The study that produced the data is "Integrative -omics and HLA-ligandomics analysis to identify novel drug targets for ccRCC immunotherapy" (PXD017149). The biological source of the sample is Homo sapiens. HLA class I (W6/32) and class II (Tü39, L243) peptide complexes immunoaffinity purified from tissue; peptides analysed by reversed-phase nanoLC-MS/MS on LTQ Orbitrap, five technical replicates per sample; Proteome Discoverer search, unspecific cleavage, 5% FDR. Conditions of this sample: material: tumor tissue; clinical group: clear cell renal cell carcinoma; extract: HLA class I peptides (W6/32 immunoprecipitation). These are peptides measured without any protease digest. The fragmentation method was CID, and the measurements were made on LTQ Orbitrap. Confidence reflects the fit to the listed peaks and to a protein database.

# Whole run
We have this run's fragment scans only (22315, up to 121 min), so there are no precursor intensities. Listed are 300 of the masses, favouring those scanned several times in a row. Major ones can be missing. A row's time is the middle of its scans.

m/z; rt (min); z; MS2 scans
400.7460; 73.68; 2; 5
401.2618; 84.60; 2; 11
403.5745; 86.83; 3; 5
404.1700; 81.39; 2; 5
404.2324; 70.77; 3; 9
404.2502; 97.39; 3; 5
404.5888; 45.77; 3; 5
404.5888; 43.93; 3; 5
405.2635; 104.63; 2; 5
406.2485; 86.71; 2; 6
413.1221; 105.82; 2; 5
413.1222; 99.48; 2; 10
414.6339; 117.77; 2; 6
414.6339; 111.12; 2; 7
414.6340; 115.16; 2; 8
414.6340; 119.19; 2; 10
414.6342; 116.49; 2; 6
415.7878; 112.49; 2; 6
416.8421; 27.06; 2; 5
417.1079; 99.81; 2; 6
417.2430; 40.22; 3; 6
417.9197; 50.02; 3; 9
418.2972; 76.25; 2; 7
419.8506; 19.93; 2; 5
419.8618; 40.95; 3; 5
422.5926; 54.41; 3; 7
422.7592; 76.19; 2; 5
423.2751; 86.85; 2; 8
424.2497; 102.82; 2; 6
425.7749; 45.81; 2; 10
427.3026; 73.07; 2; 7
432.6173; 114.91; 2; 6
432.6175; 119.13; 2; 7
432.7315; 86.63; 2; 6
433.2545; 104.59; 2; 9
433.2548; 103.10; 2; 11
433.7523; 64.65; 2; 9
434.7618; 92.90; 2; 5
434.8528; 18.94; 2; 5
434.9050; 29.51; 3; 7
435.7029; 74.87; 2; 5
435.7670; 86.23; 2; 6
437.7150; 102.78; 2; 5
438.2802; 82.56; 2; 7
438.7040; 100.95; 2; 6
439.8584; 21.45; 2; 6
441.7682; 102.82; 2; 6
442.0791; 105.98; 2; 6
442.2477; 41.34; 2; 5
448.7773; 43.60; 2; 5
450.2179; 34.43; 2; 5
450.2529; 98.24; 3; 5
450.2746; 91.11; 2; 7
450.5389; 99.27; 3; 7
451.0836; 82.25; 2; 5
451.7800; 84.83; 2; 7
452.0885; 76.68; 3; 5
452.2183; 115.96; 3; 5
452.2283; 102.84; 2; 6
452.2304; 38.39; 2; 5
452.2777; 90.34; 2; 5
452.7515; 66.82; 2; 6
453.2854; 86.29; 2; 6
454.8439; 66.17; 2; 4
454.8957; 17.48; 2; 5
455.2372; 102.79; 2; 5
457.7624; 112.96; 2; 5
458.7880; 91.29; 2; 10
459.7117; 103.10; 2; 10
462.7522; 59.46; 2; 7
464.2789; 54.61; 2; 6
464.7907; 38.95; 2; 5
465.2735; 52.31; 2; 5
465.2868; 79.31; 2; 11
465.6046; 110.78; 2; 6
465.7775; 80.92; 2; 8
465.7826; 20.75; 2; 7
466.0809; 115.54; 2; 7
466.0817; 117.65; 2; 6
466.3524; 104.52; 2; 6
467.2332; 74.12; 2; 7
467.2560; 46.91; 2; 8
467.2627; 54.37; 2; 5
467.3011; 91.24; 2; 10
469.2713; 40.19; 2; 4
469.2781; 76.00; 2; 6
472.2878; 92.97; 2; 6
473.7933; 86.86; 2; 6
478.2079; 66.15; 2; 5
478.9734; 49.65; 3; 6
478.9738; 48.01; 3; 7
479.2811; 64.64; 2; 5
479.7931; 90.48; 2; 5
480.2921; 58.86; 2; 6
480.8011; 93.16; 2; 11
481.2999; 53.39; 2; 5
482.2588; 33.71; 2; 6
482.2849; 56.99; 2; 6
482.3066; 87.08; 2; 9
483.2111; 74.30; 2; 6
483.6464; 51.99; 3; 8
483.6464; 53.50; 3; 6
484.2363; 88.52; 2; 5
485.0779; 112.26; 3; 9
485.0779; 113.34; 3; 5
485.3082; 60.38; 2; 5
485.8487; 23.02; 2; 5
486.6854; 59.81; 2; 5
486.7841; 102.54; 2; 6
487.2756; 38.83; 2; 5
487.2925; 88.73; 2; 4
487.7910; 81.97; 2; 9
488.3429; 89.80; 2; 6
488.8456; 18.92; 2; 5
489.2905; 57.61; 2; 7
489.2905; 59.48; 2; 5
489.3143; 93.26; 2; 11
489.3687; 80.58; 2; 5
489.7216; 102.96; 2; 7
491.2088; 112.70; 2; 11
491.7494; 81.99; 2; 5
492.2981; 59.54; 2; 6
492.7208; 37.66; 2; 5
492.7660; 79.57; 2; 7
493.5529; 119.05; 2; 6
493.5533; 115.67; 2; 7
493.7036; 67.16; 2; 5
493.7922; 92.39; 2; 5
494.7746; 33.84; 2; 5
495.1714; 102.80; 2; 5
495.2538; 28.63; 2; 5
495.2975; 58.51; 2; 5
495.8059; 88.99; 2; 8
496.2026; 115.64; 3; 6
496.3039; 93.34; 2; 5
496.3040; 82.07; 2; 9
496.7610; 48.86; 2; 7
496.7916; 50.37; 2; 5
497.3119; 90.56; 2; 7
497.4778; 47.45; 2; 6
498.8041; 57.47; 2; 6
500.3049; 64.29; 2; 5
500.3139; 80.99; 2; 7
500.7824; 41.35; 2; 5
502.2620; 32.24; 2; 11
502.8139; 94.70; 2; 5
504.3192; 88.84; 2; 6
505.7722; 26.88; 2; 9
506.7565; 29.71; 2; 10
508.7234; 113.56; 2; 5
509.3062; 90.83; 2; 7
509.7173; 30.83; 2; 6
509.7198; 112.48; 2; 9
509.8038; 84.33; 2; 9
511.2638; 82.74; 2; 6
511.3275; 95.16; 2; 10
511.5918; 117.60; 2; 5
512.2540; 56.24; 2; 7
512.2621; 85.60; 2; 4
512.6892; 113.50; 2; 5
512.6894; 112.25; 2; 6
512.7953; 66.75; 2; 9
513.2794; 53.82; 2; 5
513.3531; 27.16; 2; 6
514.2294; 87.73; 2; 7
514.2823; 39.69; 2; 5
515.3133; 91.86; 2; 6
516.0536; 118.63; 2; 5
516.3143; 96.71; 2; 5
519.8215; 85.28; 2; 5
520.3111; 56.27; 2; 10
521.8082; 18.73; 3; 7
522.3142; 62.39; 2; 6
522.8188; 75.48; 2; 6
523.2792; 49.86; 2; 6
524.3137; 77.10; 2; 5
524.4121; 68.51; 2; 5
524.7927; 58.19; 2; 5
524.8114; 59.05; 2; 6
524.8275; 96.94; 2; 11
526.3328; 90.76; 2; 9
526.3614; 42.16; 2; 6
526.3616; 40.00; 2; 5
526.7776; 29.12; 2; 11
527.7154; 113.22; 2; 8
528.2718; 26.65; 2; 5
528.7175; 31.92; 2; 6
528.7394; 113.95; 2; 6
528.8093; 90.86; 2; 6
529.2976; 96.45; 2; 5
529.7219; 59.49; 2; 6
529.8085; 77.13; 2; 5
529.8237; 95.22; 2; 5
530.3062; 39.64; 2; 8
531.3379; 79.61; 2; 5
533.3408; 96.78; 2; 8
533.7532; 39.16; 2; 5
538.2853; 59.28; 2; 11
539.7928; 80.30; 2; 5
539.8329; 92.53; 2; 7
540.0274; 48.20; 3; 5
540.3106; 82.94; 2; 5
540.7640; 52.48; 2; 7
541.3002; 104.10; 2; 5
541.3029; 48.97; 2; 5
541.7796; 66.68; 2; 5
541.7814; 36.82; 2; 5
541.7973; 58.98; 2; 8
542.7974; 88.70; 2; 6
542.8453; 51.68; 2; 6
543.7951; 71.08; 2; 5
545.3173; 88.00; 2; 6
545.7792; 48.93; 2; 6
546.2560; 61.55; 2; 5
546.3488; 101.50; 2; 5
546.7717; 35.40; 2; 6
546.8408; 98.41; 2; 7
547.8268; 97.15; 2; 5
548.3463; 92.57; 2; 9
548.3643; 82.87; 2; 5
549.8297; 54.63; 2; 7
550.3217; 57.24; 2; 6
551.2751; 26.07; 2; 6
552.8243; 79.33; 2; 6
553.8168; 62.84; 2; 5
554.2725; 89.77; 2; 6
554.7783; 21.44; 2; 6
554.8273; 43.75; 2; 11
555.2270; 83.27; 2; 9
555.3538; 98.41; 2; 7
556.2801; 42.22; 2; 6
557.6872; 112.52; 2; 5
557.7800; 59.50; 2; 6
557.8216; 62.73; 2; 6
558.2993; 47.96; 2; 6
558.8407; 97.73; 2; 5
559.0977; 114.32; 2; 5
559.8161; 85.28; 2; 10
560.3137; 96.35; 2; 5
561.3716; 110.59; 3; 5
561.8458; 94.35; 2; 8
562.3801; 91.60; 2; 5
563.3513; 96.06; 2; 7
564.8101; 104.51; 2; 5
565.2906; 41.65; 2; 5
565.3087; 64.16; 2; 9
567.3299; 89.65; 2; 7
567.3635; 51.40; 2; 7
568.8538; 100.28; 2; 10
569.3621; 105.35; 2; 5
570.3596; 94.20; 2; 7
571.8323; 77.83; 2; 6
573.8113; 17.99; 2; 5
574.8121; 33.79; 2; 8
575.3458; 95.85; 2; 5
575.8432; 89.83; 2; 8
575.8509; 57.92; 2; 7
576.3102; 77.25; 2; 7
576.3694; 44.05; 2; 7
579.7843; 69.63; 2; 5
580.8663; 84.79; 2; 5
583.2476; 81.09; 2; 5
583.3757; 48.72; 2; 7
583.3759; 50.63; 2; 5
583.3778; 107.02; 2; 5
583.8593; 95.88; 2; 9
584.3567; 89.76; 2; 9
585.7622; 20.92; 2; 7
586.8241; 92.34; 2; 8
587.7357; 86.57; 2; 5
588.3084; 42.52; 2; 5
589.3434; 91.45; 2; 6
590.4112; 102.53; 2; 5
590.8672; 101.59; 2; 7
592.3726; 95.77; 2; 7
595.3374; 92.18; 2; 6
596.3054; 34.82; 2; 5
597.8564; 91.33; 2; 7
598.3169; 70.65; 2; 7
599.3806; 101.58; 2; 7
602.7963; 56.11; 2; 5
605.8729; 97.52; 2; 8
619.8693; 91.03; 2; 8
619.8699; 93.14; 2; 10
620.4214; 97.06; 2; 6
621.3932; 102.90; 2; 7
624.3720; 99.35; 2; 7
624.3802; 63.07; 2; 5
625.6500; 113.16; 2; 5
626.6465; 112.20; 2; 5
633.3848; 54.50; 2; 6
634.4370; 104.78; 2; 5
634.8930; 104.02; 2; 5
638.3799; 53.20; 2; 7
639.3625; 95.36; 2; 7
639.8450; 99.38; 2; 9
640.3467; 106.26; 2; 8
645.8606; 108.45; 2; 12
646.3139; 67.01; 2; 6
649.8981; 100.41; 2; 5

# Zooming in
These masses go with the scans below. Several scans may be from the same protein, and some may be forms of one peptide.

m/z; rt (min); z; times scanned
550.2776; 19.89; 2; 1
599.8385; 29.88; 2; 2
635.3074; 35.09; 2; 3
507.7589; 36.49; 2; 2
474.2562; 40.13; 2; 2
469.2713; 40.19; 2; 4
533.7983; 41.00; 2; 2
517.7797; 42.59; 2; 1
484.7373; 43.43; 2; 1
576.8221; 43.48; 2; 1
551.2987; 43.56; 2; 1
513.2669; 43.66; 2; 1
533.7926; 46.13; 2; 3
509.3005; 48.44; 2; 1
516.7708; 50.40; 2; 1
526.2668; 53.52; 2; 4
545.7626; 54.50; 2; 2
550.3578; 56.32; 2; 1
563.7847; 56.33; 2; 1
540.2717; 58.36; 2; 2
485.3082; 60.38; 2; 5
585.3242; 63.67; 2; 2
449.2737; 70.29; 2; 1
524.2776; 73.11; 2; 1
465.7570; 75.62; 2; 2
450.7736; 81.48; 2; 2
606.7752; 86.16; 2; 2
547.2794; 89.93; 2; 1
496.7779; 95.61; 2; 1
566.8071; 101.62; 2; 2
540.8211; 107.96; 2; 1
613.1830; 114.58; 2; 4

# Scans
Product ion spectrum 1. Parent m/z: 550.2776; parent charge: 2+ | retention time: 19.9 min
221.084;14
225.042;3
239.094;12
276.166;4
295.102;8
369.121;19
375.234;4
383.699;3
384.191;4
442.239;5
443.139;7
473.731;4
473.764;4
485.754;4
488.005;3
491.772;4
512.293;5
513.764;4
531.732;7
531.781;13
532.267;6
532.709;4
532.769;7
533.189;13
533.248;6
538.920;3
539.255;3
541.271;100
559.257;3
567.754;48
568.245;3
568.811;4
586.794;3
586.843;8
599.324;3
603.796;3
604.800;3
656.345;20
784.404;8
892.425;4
First choice: ESVQGSHVTR
Match probability: 0.99
Competing matches: n/a
Annotation: precursor-H2O++ = 541.271, y(6) = 656.345, y(7) = 784.404, y(8)++ = 442.239, y(4) = 512.293, y(2) = 276.166, y(7)-NH3++ = 384.191, y(9)++ = 485.754, y(3) = 375.234, y(5) = 599.324, y(7)-H2O++ = 383.699

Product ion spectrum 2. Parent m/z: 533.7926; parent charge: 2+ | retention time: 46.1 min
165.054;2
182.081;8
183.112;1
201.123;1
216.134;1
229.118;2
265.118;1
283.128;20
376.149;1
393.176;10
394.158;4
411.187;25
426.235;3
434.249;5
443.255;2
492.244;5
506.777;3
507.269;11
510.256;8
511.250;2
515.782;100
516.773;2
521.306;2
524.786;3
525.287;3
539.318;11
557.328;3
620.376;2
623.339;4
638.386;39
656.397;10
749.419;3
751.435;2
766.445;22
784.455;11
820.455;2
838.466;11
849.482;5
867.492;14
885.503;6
First choice: EVSKIVQTY
Match probability: 0.99
Competing matches: n/a
Annotation: b(6)-H2O = 638.386, y(3) = 411.187, b(7)-H2O = 766.445, y(2) = 283.128, b(8)-H2O = 867.492, b(7) = 784.455, b(5)-H2O = 539.318, y(7) = 838.466, y(3)-H2O = 393.176, b(6) = 656.397, y(4) = 510.256, y(1) = 182.081, b(8) = 885.503, b(8)-H2O++ = 434.249, y(4)-H2O = 492.244, y(5) = 623.339, y(3)-NH3 = 394.158, precursor-H2O++ iso1 = 525.287, b(4)-H2O = 426.235, precursor-H2O++ = 524.786, b(5) = 557.328, b(8)++ = 443.255, y(6) = 751.435, b(2) = 229.118, y(7)-H2O = 820.455, a(2) = 201.123, internal-SK = 216.134, y(2)-H2O = 265.118

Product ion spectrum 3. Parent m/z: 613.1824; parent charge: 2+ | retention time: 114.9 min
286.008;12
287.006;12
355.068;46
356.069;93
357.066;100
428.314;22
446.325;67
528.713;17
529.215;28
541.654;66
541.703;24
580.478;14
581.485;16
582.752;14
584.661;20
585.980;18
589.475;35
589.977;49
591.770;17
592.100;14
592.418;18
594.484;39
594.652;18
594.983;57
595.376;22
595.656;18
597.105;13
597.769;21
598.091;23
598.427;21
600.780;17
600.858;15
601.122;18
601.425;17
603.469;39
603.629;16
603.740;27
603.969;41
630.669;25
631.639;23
First choice: no confident match

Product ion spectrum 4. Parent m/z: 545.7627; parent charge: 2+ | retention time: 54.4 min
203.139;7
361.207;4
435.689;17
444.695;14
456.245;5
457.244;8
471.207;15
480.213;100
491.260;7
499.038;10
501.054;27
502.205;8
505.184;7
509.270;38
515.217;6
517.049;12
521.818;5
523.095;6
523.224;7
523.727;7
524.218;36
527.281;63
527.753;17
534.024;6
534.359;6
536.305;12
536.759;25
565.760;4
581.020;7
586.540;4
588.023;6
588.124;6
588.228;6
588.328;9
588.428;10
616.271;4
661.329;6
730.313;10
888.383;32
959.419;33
First choice: REEWESAAL
Match probability: 0.60
Competing matches: n/a
Annotation: b(8)++ = 480.213, b(8) = 959.419, b(7) = 888.383, precursor-H2O++ = 536.759, b(7)-H2O++ = 435.689, b(8)-H2O++ = 471.207, b(7)++ = 444.695, b(5) = 730.313, y(2) = 203.139, y(4) = 361.207

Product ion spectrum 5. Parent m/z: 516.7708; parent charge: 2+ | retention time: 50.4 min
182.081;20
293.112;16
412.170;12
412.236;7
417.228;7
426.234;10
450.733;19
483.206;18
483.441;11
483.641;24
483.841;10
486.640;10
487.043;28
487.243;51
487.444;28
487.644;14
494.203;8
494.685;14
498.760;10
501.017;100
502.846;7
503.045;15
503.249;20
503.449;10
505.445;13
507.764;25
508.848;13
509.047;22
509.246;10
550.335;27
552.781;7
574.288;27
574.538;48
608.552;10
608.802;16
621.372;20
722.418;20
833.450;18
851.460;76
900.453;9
First choice: VSHLIATEY
Match probability: 0.99
Competing matches: n/a
Annotation: b(8) = 851.460, b(5) = 550.335, precursor-H2O++ = 507.764, y(1) = 182.081, b(7) = 722.418, b(6) = 621.372, b(8)-H2O = 833.450, y(4) = 483.206, y(2)-H2O = 293.112, y(3) = 412.170, b(8)++ = 426.234, b(8)-H2O++ = 417.228

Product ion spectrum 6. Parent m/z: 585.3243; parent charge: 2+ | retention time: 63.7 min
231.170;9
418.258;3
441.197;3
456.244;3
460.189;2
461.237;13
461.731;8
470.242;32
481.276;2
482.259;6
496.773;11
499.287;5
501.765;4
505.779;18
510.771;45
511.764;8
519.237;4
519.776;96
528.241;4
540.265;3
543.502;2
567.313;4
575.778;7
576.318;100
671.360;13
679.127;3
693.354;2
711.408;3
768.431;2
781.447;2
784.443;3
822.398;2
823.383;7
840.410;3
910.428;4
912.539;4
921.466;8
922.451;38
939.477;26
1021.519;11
First choice: QEKLPDEVVL
Match probability: 0.99
Competing matches: n/a
Annotation: precursor-H2O++ = 576.318, b(9)++ = 519.776, b(9)-H2O++ = 510.771, b(8)-NH3 = 922.451, b(8)++ = 470.242, b(8) = 939.477, b(8)-H2O++ = 461.237, y(6) = 671.360, b(9)-NH3 = 1021.519, y(2) = 231.170, b(8)-NH3++ = 461.731, b(8)-H2O = 921.466, b(7)-NH3 = 823.383, b(4)-NH3 = 482.259, b(4) = 499.287, y(8) = 912.539, b(7) = 840.410, internal-PDEVV = 540.265, y(7) = 784.443, internal-PDEV = 441.197, b(4)-H2O = 481.276, b(6)-H2O = 693.354, b(7)-H2O = 822.398

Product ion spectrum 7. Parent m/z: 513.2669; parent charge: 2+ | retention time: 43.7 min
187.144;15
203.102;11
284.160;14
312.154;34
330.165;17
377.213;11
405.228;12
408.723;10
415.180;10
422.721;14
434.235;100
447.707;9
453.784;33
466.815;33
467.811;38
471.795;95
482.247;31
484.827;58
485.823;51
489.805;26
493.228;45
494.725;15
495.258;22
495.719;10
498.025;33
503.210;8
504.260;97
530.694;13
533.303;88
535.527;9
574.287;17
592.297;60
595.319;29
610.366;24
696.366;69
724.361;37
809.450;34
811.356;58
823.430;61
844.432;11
First choice: DTLYVGTTR
Match probability: 0.99
Competing matches: n/a
Annotation: y(4) = 434.235, precursor-H2O++ = 504.260, y(5) = 533.303, y(6) = 696.366, b(5) = 592.297, b(4) = 493.228, b(3)-H2O = 312.154, y(7) = 809.450, b(5)-H2O = 574.287, b(3) = 330.165, y(7)++ = 405.228, y(3) = 377.213, internal-TT = 203.102

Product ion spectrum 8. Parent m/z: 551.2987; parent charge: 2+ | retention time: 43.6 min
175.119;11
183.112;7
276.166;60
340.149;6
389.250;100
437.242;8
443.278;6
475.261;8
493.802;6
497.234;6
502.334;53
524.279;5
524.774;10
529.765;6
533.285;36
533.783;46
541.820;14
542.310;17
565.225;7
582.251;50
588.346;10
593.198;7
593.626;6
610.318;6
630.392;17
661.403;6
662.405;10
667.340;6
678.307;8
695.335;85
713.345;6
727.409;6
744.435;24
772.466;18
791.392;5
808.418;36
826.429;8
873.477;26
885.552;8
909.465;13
First choice: EVENQILTR
Match probability: 0.99
Competing matches: n/a
Annotation: y(3) = 389.250, b(6)-H2O = 695.335, y(2) = 276.166, y(4) = 502.334, b(5)-H2O = 582.251, b(7)-H2O = 808.418, y(7) = 873.477, y(6) = 744.435, y(5) = 630.392, b(8)-H2O = 909.465, y(1) = 175.119, y(7)++ = 437.242, b(7) = 826.429, b(6) = 713.345, y(6)-NH3 = 727.409, b(3)-H2O = 340.149

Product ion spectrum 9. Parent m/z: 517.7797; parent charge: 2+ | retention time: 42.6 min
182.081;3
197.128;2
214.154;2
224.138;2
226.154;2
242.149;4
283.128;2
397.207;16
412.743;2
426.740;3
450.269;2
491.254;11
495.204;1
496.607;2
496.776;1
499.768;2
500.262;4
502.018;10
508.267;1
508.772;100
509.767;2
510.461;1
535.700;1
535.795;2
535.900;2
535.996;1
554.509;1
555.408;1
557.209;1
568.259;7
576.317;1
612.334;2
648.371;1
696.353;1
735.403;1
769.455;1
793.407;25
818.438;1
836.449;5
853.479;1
First choice: QLPKPTSTY
Match probability: 0.99
Competing matches: n/a
Annotation: precursor-H2O++ = 508.772, y(7) = 793.407, y(7)++ = 397.207, y(5) = 568.259, b(8)-NH3 = 836.449, b(2) = 242.149, y(1) = 182.081, b(4)-NH3 = 450.269, internal-PK = 226.154, a(2) = 214.154, y(2) = 283.128, internal-PKPTST = 612.334, b(2)-H2O = 224.138, b(8) = 853.479, b(7)-NH3 = 735.403, y(6) = 696.353, b(6)-NH3 = 648.371

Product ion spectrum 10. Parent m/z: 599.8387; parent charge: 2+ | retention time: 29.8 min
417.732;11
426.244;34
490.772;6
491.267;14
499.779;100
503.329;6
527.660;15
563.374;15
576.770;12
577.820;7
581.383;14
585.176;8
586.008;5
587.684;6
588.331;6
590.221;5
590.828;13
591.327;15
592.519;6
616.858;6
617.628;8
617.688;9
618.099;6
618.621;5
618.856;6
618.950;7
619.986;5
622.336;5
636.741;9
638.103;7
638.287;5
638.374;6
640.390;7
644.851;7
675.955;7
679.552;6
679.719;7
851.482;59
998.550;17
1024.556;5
First choice: TVFPNHTVKR
Match probability: 0.99
Competing matches: n/a
Annotation: y(8)++ = 499.779, y(7) = 851.482, y(7)++ = 426.244, y(8) = 998.550, precursor-NH3++ = 591.327, y(8)-NH3++ = 491.267, precursor-H2O++ = 590.828, y(7)-NH3++ = 417.732, y(5) = 640.390, y(8)-H2O++ = 490.772, y(4) = 503.329, b(9) = 1024.556

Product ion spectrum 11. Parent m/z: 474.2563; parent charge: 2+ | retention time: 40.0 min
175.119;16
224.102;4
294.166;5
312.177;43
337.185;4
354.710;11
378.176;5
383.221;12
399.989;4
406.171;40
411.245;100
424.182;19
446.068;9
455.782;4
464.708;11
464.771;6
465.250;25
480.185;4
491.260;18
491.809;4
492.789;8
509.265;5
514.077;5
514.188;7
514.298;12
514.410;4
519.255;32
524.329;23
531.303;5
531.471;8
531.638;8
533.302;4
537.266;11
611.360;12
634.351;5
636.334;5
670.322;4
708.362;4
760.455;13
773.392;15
First choice: AAPPAEVHR
Match probability: 0.85
Competing matches: n/a
Annotation: y(3) = 411.245, y(2) = 312.177, b(6)-H2O = 519.255, precursor-H2O++ = 465.250, y(1) = 175.119, b(8) = 773.392, b(6) = 537.266, b(7) = 636.334, y(2)-H2O = 294.166, b(4) = 337.185

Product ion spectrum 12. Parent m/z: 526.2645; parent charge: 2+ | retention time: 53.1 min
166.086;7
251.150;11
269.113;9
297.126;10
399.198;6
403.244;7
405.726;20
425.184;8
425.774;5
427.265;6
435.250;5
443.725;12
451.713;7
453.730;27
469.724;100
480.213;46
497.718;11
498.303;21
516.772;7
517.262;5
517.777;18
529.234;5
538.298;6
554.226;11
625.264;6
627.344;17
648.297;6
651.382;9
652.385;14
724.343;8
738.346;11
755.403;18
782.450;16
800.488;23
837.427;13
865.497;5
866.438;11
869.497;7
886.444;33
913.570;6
First choice: GQKLAEQMF
Match probability: 0.99
Competing matches: n/a
Annotation: b(8) = 886.444, b(5) = 498.303, b(7) = 755.403, b(6) = 627.344, b(8)++ = 443.725, y(6) = 738.346, y(7) = 866.438, y(4) = 554.226, y(2) = 297.126, y(3) = 425.184, y(1) = 166.086, b(4) = 427.265, y(5) = 625.264, precursor-H2O++ = 517.262

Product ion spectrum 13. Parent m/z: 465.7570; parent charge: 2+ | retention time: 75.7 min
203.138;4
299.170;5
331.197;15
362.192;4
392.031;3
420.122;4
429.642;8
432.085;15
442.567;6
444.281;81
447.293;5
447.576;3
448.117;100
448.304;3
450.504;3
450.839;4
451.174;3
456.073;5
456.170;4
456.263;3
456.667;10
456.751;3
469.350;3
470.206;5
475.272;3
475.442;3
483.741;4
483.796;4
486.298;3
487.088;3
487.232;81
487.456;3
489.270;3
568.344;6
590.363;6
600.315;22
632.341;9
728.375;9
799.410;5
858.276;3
First choice: GQIGMIQAL
Match probability: 0.99
Competing matches: n/a
Annotation: y(4) = 444.281, b(5) = 487.232, b(6) = 600.315, y(3) = 331.197, y(6) = 632.341, b(7) = 728.375, b(5)-NH3 = 470.206, b(8) = 799.410, b(3) = 299.170, y(2) = 203.138, precursor-H2O++ = 456.751

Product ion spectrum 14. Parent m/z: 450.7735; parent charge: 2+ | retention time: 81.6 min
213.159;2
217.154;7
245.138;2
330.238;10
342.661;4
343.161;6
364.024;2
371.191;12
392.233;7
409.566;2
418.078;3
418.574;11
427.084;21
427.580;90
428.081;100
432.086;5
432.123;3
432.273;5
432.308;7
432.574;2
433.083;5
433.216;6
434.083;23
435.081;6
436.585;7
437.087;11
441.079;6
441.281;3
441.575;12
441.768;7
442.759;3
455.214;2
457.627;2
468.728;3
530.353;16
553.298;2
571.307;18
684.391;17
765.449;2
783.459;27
First choice: GLAETVLVV
Match probability: 0.95
Competing matches: LAEGLSLVV (0.05)
More than one peptide fits the precursor and some of the fragments.
Annotation, assuming the first: b(8) = 783.459, b(6) = 571.307, b(7) = 684.391, y(5) = 530.353, b(4) = 371.191, y(3) = 330.238, y(2) = 217.154, precursor-H2O++ = 441.768, b(8)-H2O = 765.449, b(6)-H2O = 553.298

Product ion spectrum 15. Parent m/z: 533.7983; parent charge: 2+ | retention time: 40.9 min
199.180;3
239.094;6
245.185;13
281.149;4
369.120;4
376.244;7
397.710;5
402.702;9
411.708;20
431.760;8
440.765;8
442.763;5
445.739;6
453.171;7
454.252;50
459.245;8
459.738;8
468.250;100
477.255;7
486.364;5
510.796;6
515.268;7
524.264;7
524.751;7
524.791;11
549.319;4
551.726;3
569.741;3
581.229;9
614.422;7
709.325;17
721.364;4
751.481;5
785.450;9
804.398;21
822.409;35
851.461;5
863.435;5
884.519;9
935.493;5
First choice: GEEHQKILL
Match probability: 0.99
Competing matches: n/a
Annotation: b(8)++ = 468.250, b(7) = 822.409, b(7)-H2O = 804.398, b(7)++ = 411.708, b(6) = 709.325, y(2) = 245.185, precursor-H2O++ = 524.791, b(7)-H2O++ = 402.702, b(5) = 581.229, b(8)-NH3++ = 459.738, y(7)-H2O++ = 431.760, y(7)++ = 440.765, b(8)-H2O++ = 459.245, b(4) = 453.171, y(5) = 614.422, y(6)++ = 376.244, y(6) = 751.481, y(4) = 486.364, b(8) = 935.493

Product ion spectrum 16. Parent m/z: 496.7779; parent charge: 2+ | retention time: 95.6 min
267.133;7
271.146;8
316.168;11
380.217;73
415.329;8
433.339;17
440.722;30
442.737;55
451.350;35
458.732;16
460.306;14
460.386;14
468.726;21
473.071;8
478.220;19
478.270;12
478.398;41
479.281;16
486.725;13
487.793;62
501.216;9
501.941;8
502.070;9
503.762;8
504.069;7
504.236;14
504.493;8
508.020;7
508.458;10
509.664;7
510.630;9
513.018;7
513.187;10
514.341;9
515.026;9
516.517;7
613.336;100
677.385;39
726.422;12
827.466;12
First choice: ALMPTVLTF
Match probability: 0.99
Competing matches: n/a
Annotation: b(6) = 613.336, y(3) = 380.217, y(6) = 677.385, y(4) = 479.281, b(8) = 827.466, b(7) = 726.422, b(3) = 316.168, y(2) = 267.133

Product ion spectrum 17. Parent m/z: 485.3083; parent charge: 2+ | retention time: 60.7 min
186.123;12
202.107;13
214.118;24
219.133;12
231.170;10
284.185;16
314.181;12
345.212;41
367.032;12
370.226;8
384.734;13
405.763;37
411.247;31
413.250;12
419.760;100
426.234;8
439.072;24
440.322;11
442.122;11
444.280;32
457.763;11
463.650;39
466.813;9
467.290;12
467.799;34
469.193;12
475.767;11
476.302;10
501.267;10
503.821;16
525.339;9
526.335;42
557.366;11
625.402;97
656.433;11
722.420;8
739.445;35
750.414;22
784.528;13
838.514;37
First choice: GQKVLVNVL
Match probability: 0.99
Competing matches: n/a
Annotation: b(8)++ = 419.760, b(6) = 625.402, b(5) = 526.335, y(3) = 345.212, b(8) = 838.514, b(7) = 739.445, y(4) = 444.280, b(8)-NH3++ = 411.247, internal-VN = 214.118, y(7) = 784.528, internal-VN-CO = 186.123, b(3) = 314.181, b(4) = 413.250, internal-KVLV = 440.322, y(5) = 557.366, y(6) = 656.433, precursor-H2O++ = 476.302, y(2) = 231.170, b(7)-NH3 = 722.420, b(7)++ = 370.226

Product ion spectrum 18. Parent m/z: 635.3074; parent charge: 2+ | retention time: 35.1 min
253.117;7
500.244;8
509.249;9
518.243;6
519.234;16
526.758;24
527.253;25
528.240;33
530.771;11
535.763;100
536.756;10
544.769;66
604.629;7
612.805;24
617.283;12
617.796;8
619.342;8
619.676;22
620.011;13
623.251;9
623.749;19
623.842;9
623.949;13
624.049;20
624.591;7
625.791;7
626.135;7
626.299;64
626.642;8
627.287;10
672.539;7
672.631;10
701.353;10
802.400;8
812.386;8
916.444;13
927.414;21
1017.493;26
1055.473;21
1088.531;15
First choice: TLQDSRTNTAY
Match probability: 0.99
Competing matches: n/a
Annotation: b(10)-H2O++ = 535.763, b(10)++ = 544.769, precursor-H2O++ = 626.299, y(9)++ = 528.240, b(9) = 1017.493, y(9) = 1055.473, y(8) = 927.414, y(9)-H2O++ = 519.234, b(10) = 1088.531, b(8) = 916.444, b(6) = 701.353, b(9)++ = 509.249, y(7) = 812.386, b(9)-H2O++ = 500.244, b(7) = 802.400, y(2) = 253.117

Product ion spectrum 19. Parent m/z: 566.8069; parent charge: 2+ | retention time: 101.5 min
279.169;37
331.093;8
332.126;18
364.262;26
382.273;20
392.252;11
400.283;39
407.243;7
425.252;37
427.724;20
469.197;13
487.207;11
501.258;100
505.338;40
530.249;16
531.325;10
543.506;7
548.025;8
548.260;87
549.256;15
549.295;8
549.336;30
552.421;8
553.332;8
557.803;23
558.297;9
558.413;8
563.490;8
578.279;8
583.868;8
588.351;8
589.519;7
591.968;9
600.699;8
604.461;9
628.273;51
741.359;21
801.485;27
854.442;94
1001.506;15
First choice: MEAPAQLLFL
Match probability: 0.99
Competing matches: n/a
Annotation: b(8) = 854.442, b(6) = 628.273, y(4) = 505.338, y(2) = 279.169, y(7) = 801.485, precursor-H2O++ = 557.803, b(7) = 741.359, b(3) = 332.126, b(9) = 1001.506, y(3) = 392.252, precursor-NH3++ = 558.297

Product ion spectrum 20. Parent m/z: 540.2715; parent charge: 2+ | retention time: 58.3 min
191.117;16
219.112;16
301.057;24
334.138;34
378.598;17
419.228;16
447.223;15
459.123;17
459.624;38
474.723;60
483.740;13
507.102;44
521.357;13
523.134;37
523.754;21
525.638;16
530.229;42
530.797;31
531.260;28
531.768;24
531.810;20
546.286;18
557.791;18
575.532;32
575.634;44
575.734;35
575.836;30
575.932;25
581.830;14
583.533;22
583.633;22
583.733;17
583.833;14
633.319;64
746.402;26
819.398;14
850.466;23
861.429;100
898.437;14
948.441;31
First choice: FADLSREEL
Match probability: 0.99
Competing matches: n/a
Annotation: y(7) = 861.429, y(5) = 633.319, b(8)++ = 474.723, b(3) = 334.138, b(8) = 948.441, y(6) = 746.402, y(4) = 546.286, a(2) = 191.117, a(4) = 419.228, b(2) = 219.112, b(4) = 447.223, b(7) = 819.398

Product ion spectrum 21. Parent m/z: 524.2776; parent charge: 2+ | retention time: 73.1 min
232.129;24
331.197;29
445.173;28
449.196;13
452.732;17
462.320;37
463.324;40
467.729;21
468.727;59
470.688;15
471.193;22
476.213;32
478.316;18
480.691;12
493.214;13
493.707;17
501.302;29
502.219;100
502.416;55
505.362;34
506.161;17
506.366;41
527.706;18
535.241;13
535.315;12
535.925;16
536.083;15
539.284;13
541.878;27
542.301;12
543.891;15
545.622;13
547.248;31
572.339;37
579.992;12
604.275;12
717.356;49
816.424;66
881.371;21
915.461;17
First choice: AQFEAGLVNV
Match probability: 0.99
Competing matches: n/a
Annotation: b(8) = 816.424, b(7) = 717.356, y(6) = 572.339, b(4) = 476.213, b(5) = 547.248, y(5) = 501.302, y(3) = 331.197, y(2) = 232.129, b(6) = 604.275

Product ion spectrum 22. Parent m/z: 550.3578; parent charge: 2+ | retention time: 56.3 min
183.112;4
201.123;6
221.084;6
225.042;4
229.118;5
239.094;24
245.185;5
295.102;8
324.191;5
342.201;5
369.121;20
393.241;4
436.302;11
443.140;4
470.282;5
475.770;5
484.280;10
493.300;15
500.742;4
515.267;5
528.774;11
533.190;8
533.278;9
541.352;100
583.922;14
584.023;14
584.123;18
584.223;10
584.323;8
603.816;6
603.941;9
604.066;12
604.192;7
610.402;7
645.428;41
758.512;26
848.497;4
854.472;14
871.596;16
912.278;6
First choice: EVILGSIIKK
Match probability: 0.70
Competing matches: EVLLLKSLGK (0.20)
More than one peptide fits the precursor and some of the fragments.
Annotation, assuming the first: precursor-H2O++ = 541.352, y(6) = 645.428, y(7) = 758.512, y(8) = 871.596, y(8)++ = 436.302, a(2) = 201.123, b(2) = 229.118, b(3) = 342.201, b(3)-H2O = 324.191

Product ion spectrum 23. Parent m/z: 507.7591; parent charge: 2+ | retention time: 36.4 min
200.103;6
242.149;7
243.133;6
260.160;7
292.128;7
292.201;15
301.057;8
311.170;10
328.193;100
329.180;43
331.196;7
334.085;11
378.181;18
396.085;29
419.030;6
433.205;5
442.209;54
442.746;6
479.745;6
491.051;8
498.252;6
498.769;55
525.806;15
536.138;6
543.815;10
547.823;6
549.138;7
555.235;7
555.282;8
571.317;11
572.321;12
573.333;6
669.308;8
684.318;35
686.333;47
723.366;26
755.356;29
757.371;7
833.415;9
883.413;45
First choice: KEAPEEAQL
Match probability: 0.99
Competing matches: n/a
Annotation: b(8)++ = 442.209, y(6) = 686.333, b(8) = 883.413, b(3) = 329.180, b(6) = 684.318, b(7) = 755.356, b(7)++ = 378.181, b(3)-H2O = 311.170, y(6)-NH3 = 669.308, y(7) = 757.371, y(3) = 331.196, y(2) = 260.160, y(2)-H2O = 242.149, y(2)-NH3 = 243.133, internal-AQ = 200.103, b(8)-H2O++ = 433.205

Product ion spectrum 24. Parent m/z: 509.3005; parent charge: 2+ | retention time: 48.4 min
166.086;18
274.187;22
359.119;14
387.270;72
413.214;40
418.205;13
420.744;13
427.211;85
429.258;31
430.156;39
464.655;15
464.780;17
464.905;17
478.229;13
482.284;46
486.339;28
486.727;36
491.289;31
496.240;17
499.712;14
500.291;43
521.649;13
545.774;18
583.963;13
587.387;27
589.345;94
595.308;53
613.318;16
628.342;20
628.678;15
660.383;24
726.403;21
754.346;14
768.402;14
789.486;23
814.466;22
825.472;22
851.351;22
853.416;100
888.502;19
First choice: EVTTTVLVR
Match probability: 0.99
Competing matches: n/a
Annotation: y(3) = 387.270, precursor-H2O++ = 500.291, y(4) = 486.339, y(5) = 587.387, y(7) = 789.486, y(2) = 274.187, b(8)-H2O = 825.472, b(7)-H2O = 726.403, b(6)-H2O = 613.318

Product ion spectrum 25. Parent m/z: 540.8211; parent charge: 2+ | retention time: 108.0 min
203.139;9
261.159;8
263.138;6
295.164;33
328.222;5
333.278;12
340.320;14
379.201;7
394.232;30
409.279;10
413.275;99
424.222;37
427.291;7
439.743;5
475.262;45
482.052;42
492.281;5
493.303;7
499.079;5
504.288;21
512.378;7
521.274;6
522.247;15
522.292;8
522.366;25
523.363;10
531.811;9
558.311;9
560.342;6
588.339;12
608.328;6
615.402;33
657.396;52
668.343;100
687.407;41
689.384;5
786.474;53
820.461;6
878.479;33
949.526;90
First choice: FLVLDVVYL
Match probability: 0.99
Competing matches: n/a
Annotation: b(7) = 786.474, b(6) = 687.407, y(2) = 295.164, y(3) = 394.232, b(5) = 588.339, precursor-H2O++ = 531.811, b(2) = 261.159, y(4) = 493.303, a(5) = 560.342, y(5) = 608.328

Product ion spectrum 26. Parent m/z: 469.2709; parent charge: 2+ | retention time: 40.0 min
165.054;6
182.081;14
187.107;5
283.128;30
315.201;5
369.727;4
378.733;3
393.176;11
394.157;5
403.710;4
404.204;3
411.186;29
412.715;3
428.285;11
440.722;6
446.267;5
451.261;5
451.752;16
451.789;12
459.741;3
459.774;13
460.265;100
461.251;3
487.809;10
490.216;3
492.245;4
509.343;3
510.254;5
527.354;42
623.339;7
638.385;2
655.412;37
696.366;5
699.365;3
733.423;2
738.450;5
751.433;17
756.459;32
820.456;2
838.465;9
Relative to scan 2, the neutral mass is about 129.04 Da lighter. The peaks in common include scan 2's y(1), y(2), y(3), y(4), y(5), y(6) and y(7). Moved by the same mass, divided by the ion's charge: scan 2's b(5) to 428.285 (b(4) here), b(6) to 527.354 (b(5) here), b(7) to 655.412 (b(6) here), b(8) to 756.459 (b(7) here), b(8)++ to 378.733 (b(7)++ here).
First choice: VSKIVQTY
Match probability: 0.99
Competing matches: n/a
Annotation: precursor-H2O++ = 460.265, b(5) = 527.354, b(6) = 655.412, b(7) = 756.459, y(2) = 283.128, y(3) = 411.186, y(6) = 751.433, y(1) = 182.081, y(3)-H2O = 393.176, b(4) = 428.285, y(7) = 838.465, y(5) = 623.339, y(4) = 510.254, y(3)-NH3 = 394.157, b(3) = 315.201, b(2) = 187.107, b(7)-H2O = 738.450, y(4)-H2O = 492.245, b(7)-H2O++ = 369.727, b(5)-H2O = 509.343, b(7)++ = 378.733, y(7)-H2O = 820.456, y(6)-H2O = 733.423, b(6)-NH3 = 638.385

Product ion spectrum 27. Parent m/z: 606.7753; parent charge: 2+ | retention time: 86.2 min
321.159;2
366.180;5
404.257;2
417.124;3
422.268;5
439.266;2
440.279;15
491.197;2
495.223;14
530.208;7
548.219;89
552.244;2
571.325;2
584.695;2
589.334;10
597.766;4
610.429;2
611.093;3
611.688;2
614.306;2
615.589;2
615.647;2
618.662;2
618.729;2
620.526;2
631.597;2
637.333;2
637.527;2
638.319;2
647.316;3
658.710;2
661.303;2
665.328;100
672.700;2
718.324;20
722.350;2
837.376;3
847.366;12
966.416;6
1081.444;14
First choice: FAFEGIGDEDL
Match probability: 0.99
Competing matches: n/a
Annotation: b(6) = 665.328, y(5) = 548.219, y(7) = 718.324, b(10) = 1081.444, b(4) = 495.223, y(8) = 847.366, y(5)-H2O = 530.208, b(9) = 966.416, b(3) = 366.180, precursor-H2O++ = 597.766, b(6)-H2O = 647.316, internal-GDED = 417.124, b(8) = 837.376, a(6) = 637.333, y(6) = 661.303, y(4) = 491.197, b(7) = 722.350, b(5) = 552.244

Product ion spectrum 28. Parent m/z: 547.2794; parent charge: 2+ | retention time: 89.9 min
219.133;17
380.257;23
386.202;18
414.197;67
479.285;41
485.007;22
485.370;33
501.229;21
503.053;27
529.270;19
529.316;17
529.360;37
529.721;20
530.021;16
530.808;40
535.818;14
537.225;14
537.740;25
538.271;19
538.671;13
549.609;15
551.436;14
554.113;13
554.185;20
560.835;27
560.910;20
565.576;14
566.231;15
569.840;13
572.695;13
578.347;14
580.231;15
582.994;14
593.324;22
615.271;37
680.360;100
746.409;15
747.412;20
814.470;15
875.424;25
First choice: GENISNFLSL
Match probability: 0.90
Competing matches: n/a
Annotation: y(6) = 680.360, b(4) = 414.197, y(4) = 479.285, b(6) = 615.271, b(8) = 875.424, y(5) = 593.324, b(5) = 501.229, precursor-H2O++ = 538.271, a(4) = 386.202, y(2) = 219.133

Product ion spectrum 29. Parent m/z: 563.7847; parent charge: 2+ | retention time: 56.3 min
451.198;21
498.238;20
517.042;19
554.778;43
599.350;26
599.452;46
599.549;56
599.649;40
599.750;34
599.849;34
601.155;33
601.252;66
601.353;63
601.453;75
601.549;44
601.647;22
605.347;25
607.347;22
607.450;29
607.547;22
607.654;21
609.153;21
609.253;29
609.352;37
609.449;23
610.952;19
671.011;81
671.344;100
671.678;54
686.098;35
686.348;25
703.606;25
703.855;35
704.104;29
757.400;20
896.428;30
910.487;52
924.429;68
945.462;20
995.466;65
First choice: SEDTSKLYAL
Match probability: 0.90
Competing matches: n/a
Annotation: b(8) = 924.429, b(9) = 995.466, y(8) = 910.487, precursor-H2O++ = 554.778, b(9)++ = 498.238

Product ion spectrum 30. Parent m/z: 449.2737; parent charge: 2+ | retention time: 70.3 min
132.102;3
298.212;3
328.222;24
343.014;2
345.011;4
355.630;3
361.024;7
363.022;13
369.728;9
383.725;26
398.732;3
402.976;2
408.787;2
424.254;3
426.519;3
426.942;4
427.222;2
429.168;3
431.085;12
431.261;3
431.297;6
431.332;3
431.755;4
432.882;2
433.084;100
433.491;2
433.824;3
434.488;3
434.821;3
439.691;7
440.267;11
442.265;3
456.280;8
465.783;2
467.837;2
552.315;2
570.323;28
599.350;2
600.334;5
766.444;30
First choice: IAIGSQPVL
Match probability: 0.99
Competing matches: n/a
Annotation: b(8) = 766.444, b(6) = 570.323, y(3) = 328.222, precursor-H2O++ = 440.267, y(4) = 456.280, y(6) = 600.334, b(5)-H2O = 424.254, b(5) = 442.265, y(1) = 132.102, b(3) = 298.212, b(6)-H2O = 552.315

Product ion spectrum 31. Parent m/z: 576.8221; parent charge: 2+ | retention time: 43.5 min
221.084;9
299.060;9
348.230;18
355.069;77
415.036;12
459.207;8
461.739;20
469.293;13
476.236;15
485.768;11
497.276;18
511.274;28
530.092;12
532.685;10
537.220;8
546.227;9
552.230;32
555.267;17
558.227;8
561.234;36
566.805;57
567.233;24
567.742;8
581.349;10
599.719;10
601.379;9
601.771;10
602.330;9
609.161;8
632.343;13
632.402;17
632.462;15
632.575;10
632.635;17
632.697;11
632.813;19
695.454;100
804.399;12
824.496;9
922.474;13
First choice: VEETIGRHVL
Match probability: 0.90
Competing matches: n/a
Annotation: b(9)++ = 511.274, b(8)++ = 461.739, b(8) = 922.474, y(5) = 581.349, b(4) = 459.207

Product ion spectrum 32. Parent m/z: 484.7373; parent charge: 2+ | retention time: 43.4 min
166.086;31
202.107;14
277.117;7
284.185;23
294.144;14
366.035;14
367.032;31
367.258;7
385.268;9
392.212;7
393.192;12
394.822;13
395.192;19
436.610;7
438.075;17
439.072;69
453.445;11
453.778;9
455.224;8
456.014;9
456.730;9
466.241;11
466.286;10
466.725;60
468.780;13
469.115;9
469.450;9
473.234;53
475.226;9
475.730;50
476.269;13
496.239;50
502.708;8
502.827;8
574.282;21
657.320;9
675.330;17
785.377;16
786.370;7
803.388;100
First choice: KSQETTQF
Match probability: 0.85
Competing matches: n/a
Annotation: b(7) = 803.388, b(4) = 473.234, precursor-H2O++ = 475.730, y(4) = 496.239, y(1) = 166.086, b(5) = 574.282, y(3) = 395.192, b(6) = 675.330, b(7)-H2O = 785.377, y(2) = 294.144, b(7)-H2O++ = 393.192, b(6)-H2O = 657.320, b(4)-H2O = 455.224, y(2)-NH3 = 277.117

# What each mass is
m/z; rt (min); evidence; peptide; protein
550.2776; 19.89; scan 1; ESVQGSHVTR; SEC14L1
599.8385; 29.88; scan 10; TVFPNHTVKR; ARID2
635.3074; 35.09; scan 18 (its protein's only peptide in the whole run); TLQDSRTNTAY; PLEKHB2 (rests on one peptide)
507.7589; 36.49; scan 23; KEAPEEAQL; SLC38A10
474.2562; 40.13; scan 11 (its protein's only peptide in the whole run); AAPPAEVHR; SSH1 (rests on one peptide)
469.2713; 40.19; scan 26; VSKIVQTY; ACTN1
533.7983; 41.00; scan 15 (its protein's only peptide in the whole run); GEEHQKILL; LRRK2 (rests on one peptide)
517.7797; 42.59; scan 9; QLPKPTSTY; VIPAS39
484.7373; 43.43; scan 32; KSQETTQF; -
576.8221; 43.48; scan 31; VEETIGRHVL; AKAP9
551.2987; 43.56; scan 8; EVENQILTR; ACTN1 (or a close relative)
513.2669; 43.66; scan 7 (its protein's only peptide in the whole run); DTLYVGTTR; EML2 (rests on one peptide)
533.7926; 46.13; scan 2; EVSKIVQTY; ACTN1
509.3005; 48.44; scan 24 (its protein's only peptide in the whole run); EVTTTVLVR; ICAM1 (rests on one peptide)
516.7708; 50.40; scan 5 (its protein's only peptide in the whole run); VSHLIATEY; MARS1 (rests on one peptide)
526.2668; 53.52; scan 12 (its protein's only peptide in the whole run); GQKLAEQMF; SPCS1 (rests on one peptide)
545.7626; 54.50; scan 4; REEWESAAL (uncertain); UBR4, if the peptide is right
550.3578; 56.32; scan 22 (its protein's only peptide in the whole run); EVILGSIIKK (uncertain); KCNAB1, if the peptide is right (rests on one peptide)
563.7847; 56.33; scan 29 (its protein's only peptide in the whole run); SEDTSKLYAL; ZNF277 (rests on one peptide)
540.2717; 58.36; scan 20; FADLSREEL; AOC3 (or a close relative)
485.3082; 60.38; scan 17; GQKVLVNVL; SNX17
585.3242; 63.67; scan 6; QEKLPDEVVL; FBXO11
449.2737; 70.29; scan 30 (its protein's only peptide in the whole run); IAIGSQPVL; ERLEC1 (rests on one peptide)
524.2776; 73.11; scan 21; AQFEAGLVNV; AOC3
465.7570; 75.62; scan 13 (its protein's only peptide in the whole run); GQIGMIQAL; ATP1A1 (or a close relative) (rests on one peptide)
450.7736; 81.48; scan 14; GLAETVLVV; AOC3
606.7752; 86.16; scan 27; FAFEGIGDEDL; SNX17
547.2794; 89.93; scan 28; GENISNFLSL; APOL1
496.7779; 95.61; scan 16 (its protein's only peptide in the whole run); ALMPTVLTF; ABCG1 (or a close relative) (rests on one peptide)
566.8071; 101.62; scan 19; MEAPAQLLFL; IGKV3D-11 (or a close relative)
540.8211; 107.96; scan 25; FLVLDVVYL; APOL1
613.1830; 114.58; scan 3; not assigned; -

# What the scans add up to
- Scans 2, 8 and 26: 3 peptides of Alpha-actinin-1 (ACTN1, P12814). These scans cover residues 574-582 and 730-738 of its 892 residues. 1 of the peptides could also come from a close relative.
- Scans 14, 20 and 21: 3 peptides of Amine oxidase [copper-containing] 3 (AOC3, Q16853). These scans cover residues 60-68, 279-288 and 454-462 of its 763 residues. 1 of the peptides could also come from a close relative.
- Scans 17 and 27: 2 peptides of Sorting nexin-17 (SNX17, Q15036). These scans cover residues 126-134 and 460-470 of its 470 residues.
- Scans 25 and 28: 2 peptides of Apolipoprotein L1 (APOL1, O14791). These scans cover residues 259-268 and 344-352 of its 398 residues.